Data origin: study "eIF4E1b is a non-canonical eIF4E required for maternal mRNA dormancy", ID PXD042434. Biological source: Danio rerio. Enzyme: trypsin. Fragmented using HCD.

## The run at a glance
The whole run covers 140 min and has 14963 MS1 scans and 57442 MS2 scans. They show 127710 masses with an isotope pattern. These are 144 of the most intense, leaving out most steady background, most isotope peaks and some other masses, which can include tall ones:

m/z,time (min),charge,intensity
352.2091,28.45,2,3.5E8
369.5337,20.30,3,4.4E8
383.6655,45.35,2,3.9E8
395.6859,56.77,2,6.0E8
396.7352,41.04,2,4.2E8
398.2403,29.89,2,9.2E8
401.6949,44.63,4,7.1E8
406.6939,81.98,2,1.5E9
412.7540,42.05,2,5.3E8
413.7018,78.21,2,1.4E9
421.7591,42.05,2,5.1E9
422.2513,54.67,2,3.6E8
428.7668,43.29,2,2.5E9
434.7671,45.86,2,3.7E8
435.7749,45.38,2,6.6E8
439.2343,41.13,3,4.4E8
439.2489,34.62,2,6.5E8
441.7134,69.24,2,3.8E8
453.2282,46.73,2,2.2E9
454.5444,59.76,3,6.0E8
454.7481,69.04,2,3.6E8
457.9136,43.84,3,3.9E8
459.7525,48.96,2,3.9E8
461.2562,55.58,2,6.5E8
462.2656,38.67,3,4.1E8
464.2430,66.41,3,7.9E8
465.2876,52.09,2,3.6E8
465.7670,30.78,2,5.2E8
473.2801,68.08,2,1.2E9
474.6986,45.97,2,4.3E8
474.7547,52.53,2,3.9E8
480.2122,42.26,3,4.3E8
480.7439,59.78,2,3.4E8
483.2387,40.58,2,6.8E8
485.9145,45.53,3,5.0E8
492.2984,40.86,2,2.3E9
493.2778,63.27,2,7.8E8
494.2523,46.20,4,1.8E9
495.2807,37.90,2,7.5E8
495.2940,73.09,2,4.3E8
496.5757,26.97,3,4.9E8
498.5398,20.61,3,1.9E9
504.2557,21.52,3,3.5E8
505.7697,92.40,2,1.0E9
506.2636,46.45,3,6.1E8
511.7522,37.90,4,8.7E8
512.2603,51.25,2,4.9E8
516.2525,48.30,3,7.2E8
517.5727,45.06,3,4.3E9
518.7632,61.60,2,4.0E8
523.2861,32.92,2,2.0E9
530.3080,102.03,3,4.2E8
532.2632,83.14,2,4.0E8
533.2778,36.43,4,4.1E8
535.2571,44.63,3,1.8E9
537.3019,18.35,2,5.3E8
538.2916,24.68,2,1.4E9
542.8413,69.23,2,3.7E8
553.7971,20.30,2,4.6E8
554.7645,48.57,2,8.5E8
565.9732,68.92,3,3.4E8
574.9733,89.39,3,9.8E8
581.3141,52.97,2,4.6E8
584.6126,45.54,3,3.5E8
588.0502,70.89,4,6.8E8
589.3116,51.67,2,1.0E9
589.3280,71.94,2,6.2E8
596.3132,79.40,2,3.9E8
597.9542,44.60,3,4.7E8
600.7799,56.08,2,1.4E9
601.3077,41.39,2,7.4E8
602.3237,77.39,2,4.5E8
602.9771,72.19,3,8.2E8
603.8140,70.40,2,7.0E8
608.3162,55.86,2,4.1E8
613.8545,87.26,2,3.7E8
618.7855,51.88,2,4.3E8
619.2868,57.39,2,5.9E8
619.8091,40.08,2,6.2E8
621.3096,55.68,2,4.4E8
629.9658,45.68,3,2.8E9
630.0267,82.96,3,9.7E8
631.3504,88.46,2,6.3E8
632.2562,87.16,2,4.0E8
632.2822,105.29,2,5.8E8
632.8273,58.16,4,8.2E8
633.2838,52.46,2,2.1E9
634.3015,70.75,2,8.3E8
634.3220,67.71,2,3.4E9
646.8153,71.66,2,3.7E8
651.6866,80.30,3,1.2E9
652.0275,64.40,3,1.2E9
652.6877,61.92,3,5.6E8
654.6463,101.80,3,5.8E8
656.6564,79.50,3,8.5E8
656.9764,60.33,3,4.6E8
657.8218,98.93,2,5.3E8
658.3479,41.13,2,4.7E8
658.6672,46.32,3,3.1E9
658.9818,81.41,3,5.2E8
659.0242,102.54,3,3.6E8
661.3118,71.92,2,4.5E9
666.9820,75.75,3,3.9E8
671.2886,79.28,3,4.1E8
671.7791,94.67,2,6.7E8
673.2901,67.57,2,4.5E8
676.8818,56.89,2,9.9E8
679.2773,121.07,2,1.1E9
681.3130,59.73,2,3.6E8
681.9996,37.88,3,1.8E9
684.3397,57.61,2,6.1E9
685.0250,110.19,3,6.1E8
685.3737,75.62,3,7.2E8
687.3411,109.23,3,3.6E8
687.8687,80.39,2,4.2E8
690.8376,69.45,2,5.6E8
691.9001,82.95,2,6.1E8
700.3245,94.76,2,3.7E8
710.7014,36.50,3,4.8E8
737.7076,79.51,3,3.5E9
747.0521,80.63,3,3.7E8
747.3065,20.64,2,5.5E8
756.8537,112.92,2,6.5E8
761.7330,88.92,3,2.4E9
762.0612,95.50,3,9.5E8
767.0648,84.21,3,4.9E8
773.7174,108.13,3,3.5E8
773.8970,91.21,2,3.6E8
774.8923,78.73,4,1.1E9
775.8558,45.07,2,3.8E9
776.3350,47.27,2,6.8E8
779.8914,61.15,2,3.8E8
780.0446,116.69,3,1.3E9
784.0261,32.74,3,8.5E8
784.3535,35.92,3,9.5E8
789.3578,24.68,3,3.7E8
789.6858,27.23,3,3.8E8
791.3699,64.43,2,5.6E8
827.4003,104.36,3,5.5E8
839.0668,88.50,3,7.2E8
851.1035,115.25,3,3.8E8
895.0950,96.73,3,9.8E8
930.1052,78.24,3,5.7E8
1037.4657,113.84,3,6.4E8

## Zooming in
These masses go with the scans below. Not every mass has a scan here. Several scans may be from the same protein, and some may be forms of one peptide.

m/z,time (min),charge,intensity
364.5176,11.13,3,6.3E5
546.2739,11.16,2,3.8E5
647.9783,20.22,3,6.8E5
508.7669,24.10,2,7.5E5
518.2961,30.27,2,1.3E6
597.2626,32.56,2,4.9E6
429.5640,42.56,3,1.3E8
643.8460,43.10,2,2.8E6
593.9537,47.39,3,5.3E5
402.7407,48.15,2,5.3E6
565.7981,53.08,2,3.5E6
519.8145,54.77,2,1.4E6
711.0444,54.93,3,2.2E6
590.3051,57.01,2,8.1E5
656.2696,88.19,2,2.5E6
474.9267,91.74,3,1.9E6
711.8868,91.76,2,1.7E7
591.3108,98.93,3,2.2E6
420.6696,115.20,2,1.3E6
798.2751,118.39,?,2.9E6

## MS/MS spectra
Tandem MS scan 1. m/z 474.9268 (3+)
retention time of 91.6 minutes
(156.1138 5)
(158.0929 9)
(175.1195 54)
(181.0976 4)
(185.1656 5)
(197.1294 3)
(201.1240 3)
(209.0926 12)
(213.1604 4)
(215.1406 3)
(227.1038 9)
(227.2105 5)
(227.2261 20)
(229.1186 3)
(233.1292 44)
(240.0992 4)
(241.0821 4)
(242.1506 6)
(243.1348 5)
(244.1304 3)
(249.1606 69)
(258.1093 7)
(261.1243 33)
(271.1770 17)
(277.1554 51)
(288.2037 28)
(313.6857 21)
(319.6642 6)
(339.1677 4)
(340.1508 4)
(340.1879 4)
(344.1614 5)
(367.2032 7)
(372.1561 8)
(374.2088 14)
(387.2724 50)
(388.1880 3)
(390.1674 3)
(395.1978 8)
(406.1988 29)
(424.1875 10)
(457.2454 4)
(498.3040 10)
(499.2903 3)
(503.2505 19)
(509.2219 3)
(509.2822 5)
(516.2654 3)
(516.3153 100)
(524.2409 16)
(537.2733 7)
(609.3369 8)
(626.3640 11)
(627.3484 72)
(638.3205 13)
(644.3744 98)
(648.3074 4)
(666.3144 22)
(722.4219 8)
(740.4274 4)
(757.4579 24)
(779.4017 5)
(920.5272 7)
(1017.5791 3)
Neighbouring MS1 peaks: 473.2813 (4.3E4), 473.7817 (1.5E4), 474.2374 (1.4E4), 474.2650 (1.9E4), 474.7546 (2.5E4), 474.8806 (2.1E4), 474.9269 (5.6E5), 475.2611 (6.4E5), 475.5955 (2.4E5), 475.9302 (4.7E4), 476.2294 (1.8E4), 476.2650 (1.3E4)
Best match: YLEPYLQEVIR
Confidence: 0.99
Protein: Cytochrome b-c1 complex subunit 7 (uqcrb, Q4VBV1)
Peak labels: 175.1195 y1 +R, 288.2037 y2 +I, 387.2724 y3 +V, 516.3153 y4 +E, 644.3744 y5 +Q, 757.4579 y6 +L, 920.5272 y7 +Y, 1017.5791 y8 +P, 277.1554 b2 +YL, 406.1988 b3 +E, 503.2505 b4 +P, 666.3144 b5 +Y, 779.4017 b6 +L, 158.0929 y1-17, 271.1770 y2-17, 498.3040 y4-18, 499.2903 y4-17, 626.3640 y5-18, 627.3484 y5-17, 313.6857 y5-18^2, 740.4274 y6-17, 388.1880 b3-18, 648.3074 b5-18, 249.1606 a2, 638.3205 a5, 185.1656 internal VI-28, 201.1240 internal EV-28, 209.0926 internal EP-18, 213.1604 internal VI, 215.1406 internal LE-28, 227.1038 internal EP, 229.1186 internal EV, 233.1292 internal PY-28, 240.0992 internal QE-18, 242.1506 internal LQ, 243.1348 internal LE, 258.1093 internal QE, 261.1243 internal PY, 340.1879 internal LEP, 372.1561 internal EPY-18, 374.2088 internal PYL, 390.1674 internal EPY

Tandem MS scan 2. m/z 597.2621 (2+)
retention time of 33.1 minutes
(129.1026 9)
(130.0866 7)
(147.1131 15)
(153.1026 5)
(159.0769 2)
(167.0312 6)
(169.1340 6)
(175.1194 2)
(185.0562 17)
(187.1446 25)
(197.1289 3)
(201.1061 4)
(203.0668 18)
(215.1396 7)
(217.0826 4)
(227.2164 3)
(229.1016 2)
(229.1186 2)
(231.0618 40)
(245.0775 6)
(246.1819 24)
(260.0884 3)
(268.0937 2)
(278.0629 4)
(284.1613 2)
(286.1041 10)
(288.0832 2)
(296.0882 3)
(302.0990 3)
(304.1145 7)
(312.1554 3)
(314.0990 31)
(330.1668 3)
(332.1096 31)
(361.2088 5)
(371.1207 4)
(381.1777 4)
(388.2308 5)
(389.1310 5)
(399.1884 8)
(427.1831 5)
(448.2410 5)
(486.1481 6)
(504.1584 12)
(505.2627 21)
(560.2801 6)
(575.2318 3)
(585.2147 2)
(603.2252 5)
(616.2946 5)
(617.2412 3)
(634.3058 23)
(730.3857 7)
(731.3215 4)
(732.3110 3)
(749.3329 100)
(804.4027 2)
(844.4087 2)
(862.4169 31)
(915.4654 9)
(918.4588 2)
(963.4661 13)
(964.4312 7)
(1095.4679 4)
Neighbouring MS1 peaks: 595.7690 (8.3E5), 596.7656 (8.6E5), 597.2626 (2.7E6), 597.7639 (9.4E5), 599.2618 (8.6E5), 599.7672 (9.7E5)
Best match: DDTIDEGSDVK
Confidence: 0.99
Protein: Cytochrome b-c1 complex subunit 7 (uqcrb, Q4VBV1)
Peak labels: 147.1131 y1 +K, 246.1819 y2 +V, 361.2088 y3 +D, 448.2410 y4 +S, 505.2627 y5 +G, 634.3058 y6 +E, 749.3329 y7 +D, 862.4169 y8 +I, 963.4661 y9 +T, 231.0618 b2 +DD, 332.1096 b3 +T, 129.1026 y1-18, 130.0866 y1-17, 616.2946 y6-18, 731.3215 y7-18, 732.3110 y7-17, 844.4087 y8-18, 314.0990 b3-18, 427.1831 b4-18, 203.0668 a2, 304.1145 a3, 187.1446 internal TI-28, 197.1289 internal TI-18, 215.1396 internal TI, 217.0826 internal DT, 229.1186 internal ID, 245.0775 internal DE, 260.0884 internal GSD, 302.0990 internal DEG, 312.1554 internal DTI-18, 330.1668 internal DTI, 389.1310 internal DEGS

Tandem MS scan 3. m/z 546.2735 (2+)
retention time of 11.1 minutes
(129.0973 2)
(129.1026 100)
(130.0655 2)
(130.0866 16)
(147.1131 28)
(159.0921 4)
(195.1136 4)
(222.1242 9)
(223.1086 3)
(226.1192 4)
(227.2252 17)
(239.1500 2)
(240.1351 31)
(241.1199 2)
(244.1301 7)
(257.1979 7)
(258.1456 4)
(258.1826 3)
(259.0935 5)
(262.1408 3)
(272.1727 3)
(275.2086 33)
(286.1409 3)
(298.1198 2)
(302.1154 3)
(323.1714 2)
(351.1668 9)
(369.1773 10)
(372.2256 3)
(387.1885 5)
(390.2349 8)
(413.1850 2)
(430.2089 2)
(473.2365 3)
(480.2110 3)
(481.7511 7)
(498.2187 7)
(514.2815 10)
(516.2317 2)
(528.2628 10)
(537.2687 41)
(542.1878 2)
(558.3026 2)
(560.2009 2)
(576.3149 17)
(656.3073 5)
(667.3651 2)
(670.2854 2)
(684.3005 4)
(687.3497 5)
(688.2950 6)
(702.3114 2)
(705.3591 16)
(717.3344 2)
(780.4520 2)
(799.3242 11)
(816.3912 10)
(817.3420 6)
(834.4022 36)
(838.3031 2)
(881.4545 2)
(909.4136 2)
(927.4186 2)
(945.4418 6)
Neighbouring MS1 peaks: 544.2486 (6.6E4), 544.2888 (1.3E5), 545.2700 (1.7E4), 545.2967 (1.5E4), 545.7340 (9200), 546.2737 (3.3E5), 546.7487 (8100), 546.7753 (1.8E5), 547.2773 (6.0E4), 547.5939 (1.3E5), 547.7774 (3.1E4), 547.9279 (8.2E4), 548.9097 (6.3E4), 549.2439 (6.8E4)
Best match: EKEEWDKK
Confidence: 0.99
Protein: Cytochrome b-c1 complex subunit 7 (uqcrb, Q4VBV1)
Peak labels: 147.1131 y1 +K, 275.2086 y2 +K, 390.2349 y3 +D, 576.3149 y4 +W, 705.3591 y5 +E, 834.4022 y6 +E, 481.7511 y7^2 +K, 258.1456 b2 +EK, 387.1885 b3 +E, 516.2317 b4 +E, 702.3114 b5 +W, 817.3420 b6 +D, 945.4418 b7 +K, 129.1026 y1-18, 130.0866 y1-17, 257.1979 y2-18, 258.1826 y2-17, 372.2256 y3-18, 558.3026 y4-18, 687.3497 y5-18, 816.3912 y6-18, 473.2365 y7-17^2, 240.1351 b2-18, 241.1199 b2-17, 369.1773 b3-18, 498.2187 b4-18, 684.3005 b5-18, 799.3242 b6-18, 927.4186 b7-18, 537.2687 prec-18^2, 244.1301 internal DK, 259.0935 internal EE, 302.1154 internal WD, 430.2089 internal WDK, 560.2009 internal EEWD, 159.0921 imm W

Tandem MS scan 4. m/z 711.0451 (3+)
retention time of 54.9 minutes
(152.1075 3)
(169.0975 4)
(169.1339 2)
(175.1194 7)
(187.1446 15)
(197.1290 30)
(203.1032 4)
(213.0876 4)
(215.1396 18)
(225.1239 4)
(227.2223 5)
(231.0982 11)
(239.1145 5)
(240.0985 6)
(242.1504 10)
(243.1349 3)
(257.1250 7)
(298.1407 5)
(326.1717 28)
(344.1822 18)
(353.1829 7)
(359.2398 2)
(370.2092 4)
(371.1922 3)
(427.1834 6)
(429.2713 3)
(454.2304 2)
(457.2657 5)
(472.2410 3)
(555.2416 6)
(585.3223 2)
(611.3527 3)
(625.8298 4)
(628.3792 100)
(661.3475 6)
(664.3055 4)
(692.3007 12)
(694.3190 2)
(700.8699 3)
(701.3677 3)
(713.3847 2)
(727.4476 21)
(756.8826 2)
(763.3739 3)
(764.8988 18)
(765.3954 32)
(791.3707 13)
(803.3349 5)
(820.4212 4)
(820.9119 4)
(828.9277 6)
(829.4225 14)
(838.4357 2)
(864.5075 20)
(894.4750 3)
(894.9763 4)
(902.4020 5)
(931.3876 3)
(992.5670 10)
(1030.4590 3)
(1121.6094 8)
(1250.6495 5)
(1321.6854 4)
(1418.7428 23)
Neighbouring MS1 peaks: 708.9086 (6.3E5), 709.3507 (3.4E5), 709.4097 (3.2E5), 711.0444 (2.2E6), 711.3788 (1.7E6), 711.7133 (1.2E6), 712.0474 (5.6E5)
Best match: LTELQQPAEEQHVPATALR
Confidence: 0.99
Protein: FILIA-N KH-like domain-containing protein (si:ch73-366l1.5, A0A286YA42)
Peak labels: 175.1194 y1 +R, 359.2398 y3 +AL, 628.3792 y6 +PAT, 727.4476 y7 +V, 864.5075 y8 +H, 992.5670 y9 +Q, 1121.6094 y10 +E, 1250.6495 y11 +E, 625.8298 y11^2, 1321.6854 y12 +A, 661.3475 y12^2, 1418.7428 y13 +P, 894.4750 y16^2 +LQQ, 215.1396 b2 +LT, 344.1822 b3 +E, 457.2657 b4 +L, 585.3223 b5 +Q, 713.3847 b6 +Q, 611.3527 y6-17, 700.8699 y13-18^2, 701.3677 y13-17^2, 764.8988 y14-18^2, 765.3954 y14-17^2, 828.9277 y15-18^2, 829.4225 y15-17^2, 197.1290 b2-18, 326.1717 b3-18, 187.1446 a2, 429.2713 a4, 169.0975 internal PA, 203.1032 internal TE-28, 213.0876 internal TE-18, 225.1239 internal EL-18, 231.0982 internal TE, 242.1504 internal LQ, 243.1349 internal EL, 257.1250 internal QQ, 298.1407 internal PAE, 353.1829 internal ELQ-18, 370.2092 internal LQQ, 371.1922 internal ELQ, 427.1834 internal PAEE, 472.2410 internal TELQ, 555.2416 internal PAEEQ, 692.3007 internal PAEEQH, 894.9763 y16^2+i

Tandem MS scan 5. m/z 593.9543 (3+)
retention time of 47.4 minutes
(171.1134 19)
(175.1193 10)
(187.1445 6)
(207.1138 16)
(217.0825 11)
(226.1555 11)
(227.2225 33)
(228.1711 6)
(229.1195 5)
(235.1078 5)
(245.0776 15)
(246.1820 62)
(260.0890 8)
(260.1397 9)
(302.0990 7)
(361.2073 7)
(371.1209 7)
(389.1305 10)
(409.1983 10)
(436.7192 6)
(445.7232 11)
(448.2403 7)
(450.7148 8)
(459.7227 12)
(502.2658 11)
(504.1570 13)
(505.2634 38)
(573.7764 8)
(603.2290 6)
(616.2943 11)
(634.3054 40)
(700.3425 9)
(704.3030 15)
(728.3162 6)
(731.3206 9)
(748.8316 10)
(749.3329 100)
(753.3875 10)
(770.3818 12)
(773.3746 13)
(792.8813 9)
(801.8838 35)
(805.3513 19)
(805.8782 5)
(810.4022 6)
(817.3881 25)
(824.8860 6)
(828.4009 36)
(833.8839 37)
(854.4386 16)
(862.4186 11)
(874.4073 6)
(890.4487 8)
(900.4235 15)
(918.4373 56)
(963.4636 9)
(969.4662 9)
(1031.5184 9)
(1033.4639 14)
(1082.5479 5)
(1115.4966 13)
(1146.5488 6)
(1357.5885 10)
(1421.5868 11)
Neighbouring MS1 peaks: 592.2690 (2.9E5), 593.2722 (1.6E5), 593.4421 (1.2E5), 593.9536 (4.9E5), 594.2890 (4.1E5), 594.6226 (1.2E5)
Compared with scan 2, the neutral mass is about 586.33 Da heavier. Recurring here: that scan's y2, y3, y4, y5, y6, y7, y8 and y9. Moved by the same mass: scan 2's b2 to 817.3881 (b7 here), b3 to 918.4373 (b8 here).
Best match: LGLM[Oxidation]RDDTIDEGSDVK
Confidence: 0.99
Protein: Cytochrome b-c1 complex subunit 7 (uqcrb, Q4VBV1)
Peak labels: 246.1820 y2 +VK, 361.2073 y3 +D, 448.2403 y4 +S, 505.2634 y5 +G, 634.3054 y6 +E, 749.3329 y7 +D, 862.4186 y8 +I, 963.4636 y9 +T, 748.8316 y13^2, 833.8839 y15^2 +GL, 171.1134 b2 +LG, 817.3881 b7, 409.1983 b7^2, 918.4373 b8 +T, 459.7227 b8^2, 1031.5184 b9 +I, 1146.5488 b10 +D, 573.7764 b10^2, 228.1711 y2-18, 616.2943 y6-18, 731.3206 y7-18, 801.8838 y15-64^2, 824.8860 y15-18^2, 753.3875 b7-64, 854.4386 b8-64, 900.4235 b8-18, 450.7148 b8-18^2, 1082.5479 b10-64, 217.0825 internal DT, 229.1195 internal ID, 245.0776 internal DE, 260.0890 internal GSD, 302.0990 internal DEG, 389.1305 internal DEGS

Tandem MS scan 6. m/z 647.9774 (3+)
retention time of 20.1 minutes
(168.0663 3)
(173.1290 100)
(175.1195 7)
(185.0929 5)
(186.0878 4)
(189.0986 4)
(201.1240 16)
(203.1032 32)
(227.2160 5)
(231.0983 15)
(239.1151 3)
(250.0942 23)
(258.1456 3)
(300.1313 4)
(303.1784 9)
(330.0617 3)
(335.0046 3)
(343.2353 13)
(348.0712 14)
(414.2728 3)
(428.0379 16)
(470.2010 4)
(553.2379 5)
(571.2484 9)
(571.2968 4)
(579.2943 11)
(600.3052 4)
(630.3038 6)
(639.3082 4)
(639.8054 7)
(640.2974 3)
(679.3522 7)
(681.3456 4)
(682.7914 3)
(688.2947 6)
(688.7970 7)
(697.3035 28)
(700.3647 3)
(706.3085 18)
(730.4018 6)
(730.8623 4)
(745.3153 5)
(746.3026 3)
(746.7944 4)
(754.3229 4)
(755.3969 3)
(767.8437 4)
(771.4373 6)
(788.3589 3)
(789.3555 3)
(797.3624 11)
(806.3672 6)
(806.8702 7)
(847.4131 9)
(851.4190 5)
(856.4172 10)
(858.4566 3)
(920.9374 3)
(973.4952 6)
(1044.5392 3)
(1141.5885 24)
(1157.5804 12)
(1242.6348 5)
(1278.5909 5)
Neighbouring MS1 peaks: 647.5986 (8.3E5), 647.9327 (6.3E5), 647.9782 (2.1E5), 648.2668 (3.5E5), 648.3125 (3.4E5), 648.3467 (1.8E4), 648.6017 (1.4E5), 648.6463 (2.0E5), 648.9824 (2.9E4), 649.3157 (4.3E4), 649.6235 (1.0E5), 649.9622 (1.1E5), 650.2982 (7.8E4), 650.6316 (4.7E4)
Best match: TEGSSTHTPASDTQQAPVK
Confidence: 0.99
Protein: DNA repair protein XRCC1 isoform X1 (xrcc1, A0AC58HG74)
Peak labels: 343.2353 y3 +PVK, 414.2728 y4 +A, 771.4373 y7 +TQQ, 973.4952 y9 +SD, 1044.5392 y10 +A, 1141.5885 y11 +P, 571.2968 y11^2, 1242.6348 y12 +T, 856.4172 y17^2, 920.9374 y18^2 +E, 231.0983 b2 +TE, 681.3456 y13-18^2, 847.4131 y17-18^2, 203.1032 a2

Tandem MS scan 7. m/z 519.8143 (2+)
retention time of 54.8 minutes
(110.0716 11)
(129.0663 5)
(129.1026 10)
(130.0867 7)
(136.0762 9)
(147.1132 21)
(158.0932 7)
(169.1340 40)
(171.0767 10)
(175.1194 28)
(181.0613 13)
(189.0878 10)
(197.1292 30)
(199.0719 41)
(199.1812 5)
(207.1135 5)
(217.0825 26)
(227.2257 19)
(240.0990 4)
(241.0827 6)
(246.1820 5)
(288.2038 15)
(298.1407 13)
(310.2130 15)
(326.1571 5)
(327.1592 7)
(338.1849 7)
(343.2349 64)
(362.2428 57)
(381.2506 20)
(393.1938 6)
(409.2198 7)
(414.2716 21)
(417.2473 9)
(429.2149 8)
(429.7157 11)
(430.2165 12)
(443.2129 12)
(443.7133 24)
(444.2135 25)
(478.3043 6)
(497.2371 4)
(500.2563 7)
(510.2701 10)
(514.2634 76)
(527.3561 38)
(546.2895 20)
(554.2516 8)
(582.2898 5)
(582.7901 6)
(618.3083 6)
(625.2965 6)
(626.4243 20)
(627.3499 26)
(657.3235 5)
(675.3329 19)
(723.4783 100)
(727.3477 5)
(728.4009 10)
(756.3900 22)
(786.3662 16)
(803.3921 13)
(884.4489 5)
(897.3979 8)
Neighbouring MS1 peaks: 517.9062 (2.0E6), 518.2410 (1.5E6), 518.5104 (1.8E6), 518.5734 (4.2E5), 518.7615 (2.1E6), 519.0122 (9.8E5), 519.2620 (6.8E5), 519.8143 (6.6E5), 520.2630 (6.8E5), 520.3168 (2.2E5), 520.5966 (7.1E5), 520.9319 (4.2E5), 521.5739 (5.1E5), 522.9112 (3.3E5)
Best match: ESVPVLAPVK
Confidence: 0.99
Protein: FILIA-N KH-like domain-containing protein (si:ch73-366l1.5, A0A286YA42)
Peak labels: 147.1132 y1 +K, 246.1820 y2 +V, 343.2349 y3 +P, 414.2716 y4 +A, 527.3561 y5 +L, 626.4243 y6 +V, 723.4783 y7 +P, 362.2428 y7^2, 217.0825 b2 +ES, 129.1026 y1-18, 130.0867 y1-17, 199.0719 b2-18, 298.1407 b3-18, 189.0878 a2, 310.2130 internal PVL, 381.2506 internal PVLA, 478.3043 internal PVLAP
Probably co-isolated: RHEMPPHIYAITDTAYR (4+, m/z 518.51): 175.1194 y1, 338.1849 y2, 409.2198 y3, 510.2701 y4, 554.2516 b4, 625.2965 y5

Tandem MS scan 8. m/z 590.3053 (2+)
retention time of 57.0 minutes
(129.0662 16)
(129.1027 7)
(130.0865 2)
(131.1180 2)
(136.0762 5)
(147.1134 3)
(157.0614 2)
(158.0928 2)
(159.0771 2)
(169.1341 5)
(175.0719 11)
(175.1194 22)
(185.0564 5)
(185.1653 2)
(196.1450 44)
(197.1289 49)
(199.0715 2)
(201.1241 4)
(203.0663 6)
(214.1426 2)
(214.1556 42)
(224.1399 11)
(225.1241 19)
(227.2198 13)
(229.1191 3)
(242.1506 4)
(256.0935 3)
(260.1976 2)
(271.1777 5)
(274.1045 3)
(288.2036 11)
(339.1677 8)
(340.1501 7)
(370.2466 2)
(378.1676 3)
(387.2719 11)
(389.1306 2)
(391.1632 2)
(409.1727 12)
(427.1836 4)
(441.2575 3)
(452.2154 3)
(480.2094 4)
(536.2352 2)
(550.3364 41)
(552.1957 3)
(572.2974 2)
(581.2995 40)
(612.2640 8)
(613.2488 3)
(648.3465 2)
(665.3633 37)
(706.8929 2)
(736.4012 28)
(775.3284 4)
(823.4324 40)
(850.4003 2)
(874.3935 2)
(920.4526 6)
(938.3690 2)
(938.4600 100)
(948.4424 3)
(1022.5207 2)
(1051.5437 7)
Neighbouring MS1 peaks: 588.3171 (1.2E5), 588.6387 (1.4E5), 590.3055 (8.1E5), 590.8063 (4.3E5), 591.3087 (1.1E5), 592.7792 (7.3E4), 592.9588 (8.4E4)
Best match: QIDSADYVIR
Confidence: 0.99
Protein: ST8 alpha-N-acetyl-neuraminide alpha-2,8-sialyltransferase 7.1 (st8sia7.1, A0A8M9PX36)
Peak labels: 175.1194 y1 +R, 288.2036 y2 +I, 387.2719 y3 +V, 550.3364 y4 +Y, 665.3633 y5 +D, 736.4012 y6 +A, 823.4324 y7 +S, 938.4600 y8 +D, 1051.5437 y9 +I, 242.1506 b2 +QI, 158.0928 y1-17, 271.1777 y2-17, 370.2466 y3-17, 920.4526 y8-18, 224.1399 b2-18, 225.1241 b2-17, 339.1677 b3-18, 340.1501 b3-17, 427.1836 b4-17, 612.2640 b6-18, 613.2488 b6-17, 775.3284 b7-18, 874.3935 b8-18, 214.1556 a2, 581.2995 prec-18^2, 159.0771 internal SA, 175.0719 internal DS-28, 185.0564 internal DS-18, 201.1241 internal ID-28, 203.0663 internal DS, 229.1191 internal ID, 256.0935 internal DSA-18, 274.1045 internal DSA, 378.1676 internal DYV, 389.1306 internal DSAD, 136.0762 imm Y

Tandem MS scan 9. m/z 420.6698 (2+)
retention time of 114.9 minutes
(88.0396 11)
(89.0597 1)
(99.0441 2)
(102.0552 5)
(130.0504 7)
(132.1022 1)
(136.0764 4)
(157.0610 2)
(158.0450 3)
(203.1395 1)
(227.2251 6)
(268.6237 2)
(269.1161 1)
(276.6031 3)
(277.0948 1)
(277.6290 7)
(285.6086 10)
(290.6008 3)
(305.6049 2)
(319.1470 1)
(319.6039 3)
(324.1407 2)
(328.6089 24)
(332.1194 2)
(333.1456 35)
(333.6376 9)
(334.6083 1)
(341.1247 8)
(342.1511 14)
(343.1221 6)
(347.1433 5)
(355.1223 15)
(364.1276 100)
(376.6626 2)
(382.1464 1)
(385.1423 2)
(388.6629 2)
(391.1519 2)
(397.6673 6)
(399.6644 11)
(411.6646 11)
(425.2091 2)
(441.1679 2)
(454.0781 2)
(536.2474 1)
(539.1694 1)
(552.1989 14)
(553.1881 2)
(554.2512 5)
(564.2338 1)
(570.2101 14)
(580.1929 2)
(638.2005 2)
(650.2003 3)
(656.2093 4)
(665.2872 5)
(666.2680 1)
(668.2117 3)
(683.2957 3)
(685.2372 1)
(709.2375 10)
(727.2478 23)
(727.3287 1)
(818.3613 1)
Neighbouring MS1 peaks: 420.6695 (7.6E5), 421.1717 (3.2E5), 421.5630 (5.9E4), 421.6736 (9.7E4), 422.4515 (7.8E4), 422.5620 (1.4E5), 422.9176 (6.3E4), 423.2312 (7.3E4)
Best match: no peptide assigned

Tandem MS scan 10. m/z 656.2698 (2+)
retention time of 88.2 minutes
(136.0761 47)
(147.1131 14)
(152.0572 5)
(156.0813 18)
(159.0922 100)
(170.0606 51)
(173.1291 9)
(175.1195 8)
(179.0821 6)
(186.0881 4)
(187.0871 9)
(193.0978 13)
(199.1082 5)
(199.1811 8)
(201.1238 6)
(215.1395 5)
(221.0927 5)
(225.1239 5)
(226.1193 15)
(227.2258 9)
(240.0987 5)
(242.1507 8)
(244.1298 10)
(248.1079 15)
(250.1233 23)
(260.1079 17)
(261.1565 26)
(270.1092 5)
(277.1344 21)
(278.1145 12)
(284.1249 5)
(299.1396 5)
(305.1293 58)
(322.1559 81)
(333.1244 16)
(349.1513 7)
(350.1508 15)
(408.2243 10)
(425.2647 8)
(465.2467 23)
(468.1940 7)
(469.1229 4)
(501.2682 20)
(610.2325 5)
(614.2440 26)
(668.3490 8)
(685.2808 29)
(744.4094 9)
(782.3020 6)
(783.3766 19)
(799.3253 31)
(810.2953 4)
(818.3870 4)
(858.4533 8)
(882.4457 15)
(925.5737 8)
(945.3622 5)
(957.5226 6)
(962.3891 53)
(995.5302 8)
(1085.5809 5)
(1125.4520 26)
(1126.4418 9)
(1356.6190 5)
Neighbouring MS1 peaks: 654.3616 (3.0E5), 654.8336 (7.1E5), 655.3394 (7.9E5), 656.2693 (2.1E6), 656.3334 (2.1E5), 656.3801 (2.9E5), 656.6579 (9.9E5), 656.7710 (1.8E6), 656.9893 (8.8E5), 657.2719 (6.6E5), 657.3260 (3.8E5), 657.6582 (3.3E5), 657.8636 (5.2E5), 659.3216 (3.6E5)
Best match: WYYNAC[+45.9877]GFNK
Confidence: 0.90
Protein: Cytochrome b-c1 complex subunit 7 (uqcrb, Q4VBV1)
Peak labels: 147.1131 y1 +K, 261.1565 y2 +N, 408.2243 y3 +F, 465.2467 y4 +G, 614.2440 y5 +C[+45.9877], 685.2808 y6 +A, 799.3253 y7 +N, 962.3891 y8 +Y, 1125.4520 y9 +Y, 350.1508 b2 +WY, 244.1298 y2-17, 782.3020 y7-17, 945.3622 y8-17, 610.2325 b4-17, 322.1559 a2, 186.0881 internal NA, 278.1145 internal YN, 349.1513 internal YNA, 136.0761 imm Y, 159.0922 imm W

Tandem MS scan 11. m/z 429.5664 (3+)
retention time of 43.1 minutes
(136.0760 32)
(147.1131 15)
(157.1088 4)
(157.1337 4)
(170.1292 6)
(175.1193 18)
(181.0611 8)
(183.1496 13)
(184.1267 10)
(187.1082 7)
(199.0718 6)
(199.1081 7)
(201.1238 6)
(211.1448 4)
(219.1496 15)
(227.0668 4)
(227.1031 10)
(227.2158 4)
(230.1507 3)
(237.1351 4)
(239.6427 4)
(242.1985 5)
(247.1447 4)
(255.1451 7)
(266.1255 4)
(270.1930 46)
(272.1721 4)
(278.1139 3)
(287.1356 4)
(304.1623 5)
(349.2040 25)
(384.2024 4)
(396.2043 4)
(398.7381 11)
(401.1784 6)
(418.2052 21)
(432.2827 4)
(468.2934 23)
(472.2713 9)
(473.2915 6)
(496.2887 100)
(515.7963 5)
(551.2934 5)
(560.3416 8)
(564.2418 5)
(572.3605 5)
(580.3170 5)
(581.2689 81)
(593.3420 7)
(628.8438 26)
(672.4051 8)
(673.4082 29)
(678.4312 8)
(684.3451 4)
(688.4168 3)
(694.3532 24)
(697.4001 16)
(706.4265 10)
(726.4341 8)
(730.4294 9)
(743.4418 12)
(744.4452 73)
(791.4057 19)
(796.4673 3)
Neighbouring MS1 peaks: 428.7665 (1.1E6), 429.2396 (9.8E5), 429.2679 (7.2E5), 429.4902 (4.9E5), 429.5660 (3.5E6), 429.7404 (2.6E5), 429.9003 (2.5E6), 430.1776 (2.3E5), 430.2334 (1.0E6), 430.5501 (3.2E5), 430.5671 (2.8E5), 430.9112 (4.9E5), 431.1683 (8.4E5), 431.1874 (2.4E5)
Best match: RLPEPLYNER
Confidence: 0.99
Protein: Cytochrome b-c1 complex subunit 7 (uqcrb, Q4VBV1)
Peak labels: 175.1193 y1 +R, 304.1623 y2 +E, 418.2052 y3 +N, 581.2689 y4 +Y, 694.3532 y5 +L, 791.4057 y6 +P, 396.2043 y6^2, 270.1930 b2 +RL, 184.1267 b3^2 +P, 496.2887 b4 +E, 593.3420 b5 +P, 706.4265 b6 +L, 157.1088 y1-18, 287.1356 y2-17, 401.1784 y3-17, 564.2418 y4-17, 239.6427 b4-18^2, 688.4168 b6-18, 242.1985 a2, 468.2934 a4, 678.4312 a6, 183.1496 internal LP-28, 199.1081 internal PE-28, 211.1448 internal LP, 227.1031 internal PE, 278.1139 internal YN, 136.0760 imm Y

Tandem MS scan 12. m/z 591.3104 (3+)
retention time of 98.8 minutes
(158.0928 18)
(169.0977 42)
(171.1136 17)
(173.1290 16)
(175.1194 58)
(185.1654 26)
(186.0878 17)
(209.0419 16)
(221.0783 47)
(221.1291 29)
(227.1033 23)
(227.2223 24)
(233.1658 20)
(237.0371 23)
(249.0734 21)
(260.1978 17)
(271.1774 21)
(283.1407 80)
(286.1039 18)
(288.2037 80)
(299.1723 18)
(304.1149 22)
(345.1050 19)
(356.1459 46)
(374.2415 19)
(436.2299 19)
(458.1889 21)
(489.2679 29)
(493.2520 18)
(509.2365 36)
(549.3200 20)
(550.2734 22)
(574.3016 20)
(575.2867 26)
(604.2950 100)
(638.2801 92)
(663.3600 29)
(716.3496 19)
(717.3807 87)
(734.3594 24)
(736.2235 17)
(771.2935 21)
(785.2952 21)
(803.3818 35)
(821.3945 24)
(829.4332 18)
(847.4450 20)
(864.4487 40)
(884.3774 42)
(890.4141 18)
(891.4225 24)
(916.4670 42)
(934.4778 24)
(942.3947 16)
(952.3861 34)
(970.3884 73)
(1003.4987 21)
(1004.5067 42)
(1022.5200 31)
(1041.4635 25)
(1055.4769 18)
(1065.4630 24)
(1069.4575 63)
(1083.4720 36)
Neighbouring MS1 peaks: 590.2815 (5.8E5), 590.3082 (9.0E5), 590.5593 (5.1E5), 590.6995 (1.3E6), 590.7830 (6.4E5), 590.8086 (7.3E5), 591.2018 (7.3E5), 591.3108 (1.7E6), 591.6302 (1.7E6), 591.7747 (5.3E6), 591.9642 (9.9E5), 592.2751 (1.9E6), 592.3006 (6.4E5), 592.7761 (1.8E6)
Best match: unknown

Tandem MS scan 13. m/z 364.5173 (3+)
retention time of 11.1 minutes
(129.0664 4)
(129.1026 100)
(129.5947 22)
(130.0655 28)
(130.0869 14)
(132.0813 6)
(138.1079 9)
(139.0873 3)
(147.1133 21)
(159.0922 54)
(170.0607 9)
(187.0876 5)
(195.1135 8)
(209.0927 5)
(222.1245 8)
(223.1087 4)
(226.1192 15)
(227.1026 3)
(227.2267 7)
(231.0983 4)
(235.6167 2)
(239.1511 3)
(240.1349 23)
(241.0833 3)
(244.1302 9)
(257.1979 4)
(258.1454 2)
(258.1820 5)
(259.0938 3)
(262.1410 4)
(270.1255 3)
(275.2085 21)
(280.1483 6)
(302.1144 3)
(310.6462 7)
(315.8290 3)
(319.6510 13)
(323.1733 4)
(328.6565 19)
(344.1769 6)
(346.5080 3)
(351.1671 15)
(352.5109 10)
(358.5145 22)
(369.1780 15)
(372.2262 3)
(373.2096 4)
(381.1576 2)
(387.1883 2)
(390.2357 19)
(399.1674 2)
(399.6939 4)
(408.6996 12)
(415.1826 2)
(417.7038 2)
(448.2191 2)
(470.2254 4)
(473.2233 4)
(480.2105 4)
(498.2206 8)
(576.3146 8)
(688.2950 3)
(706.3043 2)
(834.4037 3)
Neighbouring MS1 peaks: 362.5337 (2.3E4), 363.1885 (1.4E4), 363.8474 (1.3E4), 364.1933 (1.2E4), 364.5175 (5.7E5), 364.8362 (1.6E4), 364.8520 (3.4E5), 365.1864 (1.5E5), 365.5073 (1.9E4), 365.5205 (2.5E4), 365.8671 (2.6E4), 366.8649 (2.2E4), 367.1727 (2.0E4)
Same neutral mass as scan 3, in a different charge state and at about the same time. Shared peaks include scan 3's b2, b3, y1, y2, y3, y4 and y6.
Best match: EKEEWDKK
Confidence: 0.99
Protein: Cytochrome b-c1 complex subunit 7 (uqcrb, Q4VBV1)
Peak labels: 147.1133 y1 +K, 275.2085 y2 +K, 138.1079 y2^2, 390.2357 y3 +D, 576.3146 y4 +W, 834.4037 y6 +EE, 417.7038 y6^2, 258.1454 b2 +EK, 387.1883 b3 +E, 473.2233 b7^2, 129.1026 y1-18, 130.0869 y1-17, 257.1979 y2-18, 258.1820 y2-17, 129.5947 y2-17^2, 372.2262 y3-18, 373.2096 y3-17, 280.1483 y4-17^2, 344.1769 y5-18^2, 408.6996 y6-18^2, 240.1349 b2-18, 369.1780 b3-18, 498.2206 b4-18, 358.5145 prec-18^3, 231.0983 internal EE-28, 241.0833 internal EE-18, 244.1302 internal DK, 259.0938 internal EE, 302.1144 internal WD, 159.0922 imm W

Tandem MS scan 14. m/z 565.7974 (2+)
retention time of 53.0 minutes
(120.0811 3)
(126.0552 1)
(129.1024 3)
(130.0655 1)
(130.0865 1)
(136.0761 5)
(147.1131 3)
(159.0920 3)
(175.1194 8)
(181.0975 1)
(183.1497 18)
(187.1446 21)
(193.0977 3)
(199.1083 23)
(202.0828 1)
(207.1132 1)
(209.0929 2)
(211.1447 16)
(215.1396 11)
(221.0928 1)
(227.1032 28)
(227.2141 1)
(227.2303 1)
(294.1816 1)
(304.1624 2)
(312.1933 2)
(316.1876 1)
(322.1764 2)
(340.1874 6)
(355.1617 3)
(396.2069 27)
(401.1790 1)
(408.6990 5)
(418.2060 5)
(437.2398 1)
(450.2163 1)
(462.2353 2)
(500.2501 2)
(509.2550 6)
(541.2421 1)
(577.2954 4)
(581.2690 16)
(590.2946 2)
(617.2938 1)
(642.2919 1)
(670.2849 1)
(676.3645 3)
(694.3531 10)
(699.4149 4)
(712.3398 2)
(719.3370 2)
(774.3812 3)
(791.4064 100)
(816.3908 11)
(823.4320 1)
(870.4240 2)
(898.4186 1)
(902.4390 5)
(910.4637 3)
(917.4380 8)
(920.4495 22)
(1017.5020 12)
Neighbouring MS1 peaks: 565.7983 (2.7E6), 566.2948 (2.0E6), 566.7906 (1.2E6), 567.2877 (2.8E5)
Compared with scan 11, this peptide measures about 156.10 Da lighter. The peaks in common include that scan's y1, y2, y3, y4, y5, y6 and y6^2. Moved by the same mass: that scan's b4 to 340.1874 (b3 here), b5 to 437.2398 (b4 here).
Best match: LPEPLYNER
Confidence: 0.99
Protein: Cytochrome b-c1 complex subunit 7 (uqcrb, Q4VBV1)
Peak labels: 175.1194 y1 +R, 304.1624 y2 +E, 418.2060 y3 +N, 581.2690 y4 +Y, 694.3531 y5 +L, 791.4064 y6 +P, 396.2069 y6^2, 920.4495 y7 +E, 1017.5020 y8 +P, 509.2550 y8^2, 211.1447 b2 +LP, 340.1874 b3 +E, 437.2398 b4 +P, 401.1790 y3-17, 774.3812 y6-17, 902.4390 y7-18, 500.2501 y8-18^2, 322.1764 b3-18, 183.1497 a2, 312.1933 a3, 199.1083 internal PE-28, 209.0929 internal PE-18, 227.1032 internal PE, 617.2938 internal PLYNE, 136.0761 imm Y
Probably co-isolated: TLTPEQWEK (2+, m/z 566.29): 147.1131 y1, 215.1396 b2, 316.1876 b3, 462.2353 y3, 590.2946 y4, 719.3370 y5, 816.3908 y6, 917.4380 y7

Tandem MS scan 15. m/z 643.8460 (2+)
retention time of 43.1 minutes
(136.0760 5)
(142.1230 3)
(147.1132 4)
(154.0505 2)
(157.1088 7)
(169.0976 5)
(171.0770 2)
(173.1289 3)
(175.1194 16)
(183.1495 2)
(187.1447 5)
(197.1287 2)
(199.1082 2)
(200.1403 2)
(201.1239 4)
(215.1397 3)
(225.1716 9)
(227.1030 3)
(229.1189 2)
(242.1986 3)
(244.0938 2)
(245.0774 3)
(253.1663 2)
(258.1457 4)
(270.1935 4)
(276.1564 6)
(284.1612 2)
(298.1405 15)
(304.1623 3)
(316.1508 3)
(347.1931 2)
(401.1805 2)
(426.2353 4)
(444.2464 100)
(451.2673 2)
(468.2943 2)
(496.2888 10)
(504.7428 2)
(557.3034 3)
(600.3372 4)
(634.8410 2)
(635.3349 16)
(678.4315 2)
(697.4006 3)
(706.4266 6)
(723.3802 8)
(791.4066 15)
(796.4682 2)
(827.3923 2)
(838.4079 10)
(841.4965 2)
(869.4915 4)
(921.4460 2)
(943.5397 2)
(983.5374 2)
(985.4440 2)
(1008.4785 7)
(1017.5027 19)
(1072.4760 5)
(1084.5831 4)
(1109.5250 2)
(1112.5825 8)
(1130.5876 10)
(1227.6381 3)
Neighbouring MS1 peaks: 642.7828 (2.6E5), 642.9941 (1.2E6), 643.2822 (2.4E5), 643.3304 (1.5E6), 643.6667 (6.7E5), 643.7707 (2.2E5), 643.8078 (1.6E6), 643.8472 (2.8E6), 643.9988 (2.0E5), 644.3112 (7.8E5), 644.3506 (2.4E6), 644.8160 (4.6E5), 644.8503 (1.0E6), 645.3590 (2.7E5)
Same neutral mass as scan 11, at another charge and at about the same time. Shared peaks include that scan's b2, b4, b6, y1, y2 and y6.
Best match: RLPEPLYNER
Confidence: 0.99
Protein: Cytochrome b-c1 complex subunit 7 (uqcrb, Q4VBV1)
Peak labels: 175.1194 y1 +R, 304.1623 y2 +E, 791.4066 y6, 1017.5027 y8 +PE, 1130.5876 y9 +L, 270.1935 b2 +RL, 496.2888 b4 +PE, 706.4266 b6 +PL, 869.4915 b7 +Y, 983.5374 b8 +N, 1112.5825 b9 +E, 157.1088 y1-18, 401.1805 y3-17, 253.1663 b2-17, 242.1986 a2, 468.2943 a4, 678.4315 a6, 841.4965 a7, 1084.5831 a9, 634.8410 prec-18^2, 635.3349 prec-17^2, 136.0760 imm Y
Probably co-isolated: LTSM[Oxidation]DGSQYIR (2+, m/z 643.81): 215.1397 b2, 451.2673 y3, 723.3802 y6, 838.4079 y7, 985.4440 y8, 1072.4760 y9

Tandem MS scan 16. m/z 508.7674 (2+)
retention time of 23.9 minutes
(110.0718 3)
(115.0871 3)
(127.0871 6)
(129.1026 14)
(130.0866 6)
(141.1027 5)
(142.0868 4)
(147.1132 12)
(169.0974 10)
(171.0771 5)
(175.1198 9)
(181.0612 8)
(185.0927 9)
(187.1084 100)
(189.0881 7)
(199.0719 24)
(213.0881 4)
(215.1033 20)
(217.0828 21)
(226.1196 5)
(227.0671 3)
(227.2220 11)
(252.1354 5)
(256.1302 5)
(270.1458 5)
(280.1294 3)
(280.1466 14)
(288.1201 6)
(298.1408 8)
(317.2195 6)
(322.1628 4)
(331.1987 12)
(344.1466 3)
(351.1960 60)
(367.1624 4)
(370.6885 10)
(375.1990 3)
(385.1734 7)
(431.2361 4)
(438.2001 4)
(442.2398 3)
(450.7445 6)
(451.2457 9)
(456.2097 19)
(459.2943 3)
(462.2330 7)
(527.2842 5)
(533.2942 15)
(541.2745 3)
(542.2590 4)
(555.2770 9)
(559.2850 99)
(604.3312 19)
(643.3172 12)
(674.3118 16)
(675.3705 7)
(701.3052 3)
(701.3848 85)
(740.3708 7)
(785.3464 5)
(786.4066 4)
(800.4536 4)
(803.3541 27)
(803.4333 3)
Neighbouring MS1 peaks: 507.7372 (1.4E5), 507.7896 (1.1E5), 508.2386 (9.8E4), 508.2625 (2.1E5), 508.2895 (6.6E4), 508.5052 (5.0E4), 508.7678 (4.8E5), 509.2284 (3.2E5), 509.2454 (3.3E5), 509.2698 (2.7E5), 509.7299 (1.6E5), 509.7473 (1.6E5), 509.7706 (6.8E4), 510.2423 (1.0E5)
Best match: ESVPASEAVK
Confidence: 0.99
Protein: FILIA-N KH-like domain-containing protein (si:ch73-366l1.5, A0A286YA42)
Peak labels: 147.1132 y1 +K, 317.2195 y3 +AV, 533.2942 y5 +SE, 604.3312 y6 +A, 701.3848 y7 +P, 351.1960 y7^2, 800.4536 y8 +V, 217.0828 b2 +ES, 129.1026 y1-18, 130.0866 y1-17, 199.0719 b2-18, 298.1408 b3-18, 189.0881 a2, 256.1302 internal PAS, 288.1201 internal ASE, 385.1734 internal PASE, 456.2097 internal PASEA, 555.2770 internal PASEAV
Probably co-isolated: DVEDPSAER (2+, m/z 509.23): 175.1198 y1, 215.1033 b2, 344.1466 b3, 375.1990 y3, 462.2330 y4, 559.2850 y5, 674.3118 y6, 803.3541 y7

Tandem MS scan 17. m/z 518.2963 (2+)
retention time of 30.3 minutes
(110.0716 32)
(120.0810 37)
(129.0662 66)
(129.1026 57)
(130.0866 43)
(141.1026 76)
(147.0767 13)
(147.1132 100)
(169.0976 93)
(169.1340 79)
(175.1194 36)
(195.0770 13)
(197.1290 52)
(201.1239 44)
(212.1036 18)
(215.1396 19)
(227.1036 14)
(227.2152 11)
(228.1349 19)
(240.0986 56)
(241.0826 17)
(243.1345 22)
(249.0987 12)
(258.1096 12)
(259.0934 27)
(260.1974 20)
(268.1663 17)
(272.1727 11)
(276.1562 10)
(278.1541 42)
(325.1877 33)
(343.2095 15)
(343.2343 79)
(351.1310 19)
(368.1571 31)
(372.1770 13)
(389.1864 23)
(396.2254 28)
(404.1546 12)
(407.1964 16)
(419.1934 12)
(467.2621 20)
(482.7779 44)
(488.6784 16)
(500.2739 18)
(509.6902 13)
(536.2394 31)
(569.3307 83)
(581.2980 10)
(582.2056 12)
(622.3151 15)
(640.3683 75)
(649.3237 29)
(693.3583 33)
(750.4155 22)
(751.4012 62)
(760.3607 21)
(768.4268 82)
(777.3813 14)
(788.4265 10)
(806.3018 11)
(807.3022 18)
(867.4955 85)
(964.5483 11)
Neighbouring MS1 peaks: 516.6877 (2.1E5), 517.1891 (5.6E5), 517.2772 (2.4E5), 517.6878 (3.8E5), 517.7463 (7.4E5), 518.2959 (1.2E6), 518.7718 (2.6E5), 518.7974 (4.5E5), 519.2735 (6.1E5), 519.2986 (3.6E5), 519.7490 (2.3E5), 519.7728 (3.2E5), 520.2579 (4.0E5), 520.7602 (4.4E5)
Best match: APVQAPEPVK
Confidence: 0.99
Protein: FILIA-N KH-like domain-containing protein (si:ch73-366l1.5, A0A286YA42)
Peak labels: 147.1132 y1 +K, 343.2343 y3 +PV, 569.3307 y5 +PE, 640.3683 y6 +A, 768.4268 y7 +Q, 867.4955 y8 +V, 964.5483 y9 +P, 482.7779 y9^2, 169.0976 b2 +AP, 268.1663 b3 +V, 396.2254 b4 +Q, 467.2621 b5 +A, 693.3583 b7 +PE, 129.1026 y1-18, 130.0866 y1-17, 750.4155 y7-18, 751.4012 y7-17, 141.1026 a2, 169.1340 internal PV-28, 197.1290 internal PV, 227.1036 internal PE, 228.1349 internal VQ, 325.1877 internal PVQ

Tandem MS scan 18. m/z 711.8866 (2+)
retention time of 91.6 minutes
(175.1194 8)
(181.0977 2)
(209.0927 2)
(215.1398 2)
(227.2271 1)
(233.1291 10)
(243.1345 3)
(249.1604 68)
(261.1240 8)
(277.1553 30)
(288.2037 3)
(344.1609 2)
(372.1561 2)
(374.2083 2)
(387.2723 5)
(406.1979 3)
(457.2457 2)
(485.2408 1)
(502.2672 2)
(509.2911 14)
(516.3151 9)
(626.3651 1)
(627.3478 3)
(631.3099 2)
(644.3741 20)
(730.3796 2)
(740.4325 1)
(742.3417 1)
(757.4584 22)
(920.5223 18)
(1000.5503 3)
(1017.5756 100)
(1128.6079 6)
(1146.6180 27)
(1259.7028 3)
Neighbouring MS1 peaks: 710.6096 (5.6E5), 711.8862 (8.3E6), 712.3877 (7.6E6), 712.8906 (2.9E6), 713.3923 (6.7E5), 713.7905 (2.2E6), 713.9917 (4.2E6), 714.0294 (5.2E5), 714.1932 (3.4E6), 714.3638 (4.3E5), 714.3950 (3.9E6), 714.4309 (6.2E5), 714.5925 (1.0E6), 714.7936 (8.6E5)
The same neutral mass as scan 1, at another charge and at about the same time. The peaks in common include scan 1's y1, y2, y3, y4, y5, y6, y7 and y8.
Best match: YLEPYLQEVIR
Confidence: 0.99
Protein: Cytochrome b-c1 complex subunit 7 (uqcrb, Q4VBV1)
Peak labels: 175.1194 y1 +R, 288.2037 y2 +I, 387.2723 y3 +V, 516.3151 y4 +E, 644.3741 y5 +Q, 757.4584 y6 +L, 920.5223 y7 +Y, 1017.5756 y8 +P, 509.2911 y8^2, 1146.6180 y9 +E, 1259.7028 y10 +L, 277.1553 b2 +YL, 406.1979 b3 +E, 626.3651 y5-18, 627.3478 y5-17, 740.4325 y6-17, 1000.5503 y8-17, 1128.6079 y9-18, 485.2408 b4-18, 249.1604 a2, 215.1398 internal LE-28, 233.1291 internal PY-28, 243.1345 internal LE, 261.1240 internal PY, 374.2083 internal PYL, 502.2672 internal PYLQ, 631.3099 internal PYLQE, 730.3796 internal PYLQEV

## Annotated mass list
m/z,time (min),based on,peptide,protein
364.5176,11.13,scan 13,EKEEWDKK,uqcrb
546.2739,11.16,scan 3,EKEEWDKK,uqcrb
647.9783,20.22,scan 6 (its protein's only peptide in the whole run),TEGSSTHTPASDTQQAPVK,xrcc1 (rests on one peptide)
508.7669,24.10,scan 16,ESVPASEAVK,si:ch73-366l1.5
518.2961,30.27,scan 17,APVQAPEPVK,si:ch73-366l1.5
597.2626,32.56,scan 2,DDTIDEGSDVK,uqcrb
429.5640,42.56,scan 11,RLPEPLYNER,uqcrb
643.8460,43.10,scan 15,RLPEPLYNER,uqcrb
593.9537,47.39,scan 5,LGLM[Oxidation]RDDTIDEGSDVK,uqcrb
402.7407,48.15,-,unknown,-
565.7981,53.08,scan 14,LPEPLYNER,uqcrb
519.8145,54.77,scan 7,ESVPVLAPVK,si:ch73-366l1.5
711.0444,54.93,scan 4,LTELQQPAEEQHVPATALR,si:ch73-366l1.5
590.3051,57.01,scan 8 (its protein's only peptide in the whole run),QIDSADYVIR,st8sia7.1 (rests on one peptide)
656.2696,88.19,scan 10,WYYNAC[+45.9877]GFNK,uqcrb
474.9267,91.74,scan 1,YLEPYLQEVIR,uqcrb
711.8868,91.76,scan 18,YLEPYLQEVIR,uqcrb
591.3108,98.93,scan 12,unknown,-
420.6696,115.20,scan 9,unknown,-
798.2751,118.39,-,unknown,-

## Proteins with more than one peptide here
- Scans 1, 2, 3, 5, 10, 11, 13, 14, 15 and 18: 7 peptides of Cytochrome b-c1 complex subunit 7 (uqcrb, Q4VBV1). These scans cover residues 20-45, 50-59, 90-100 and 104-111 of its 111 residues.
- Scans 4, 7, 16 and 17: 4 peptides of FILIA-N KH-like domain-containing protein (si:ch73-366l1.5, A0A286YA42). These scans cover residues 44-62, 189-198, 249-258 and 319-328 of its 435 residues.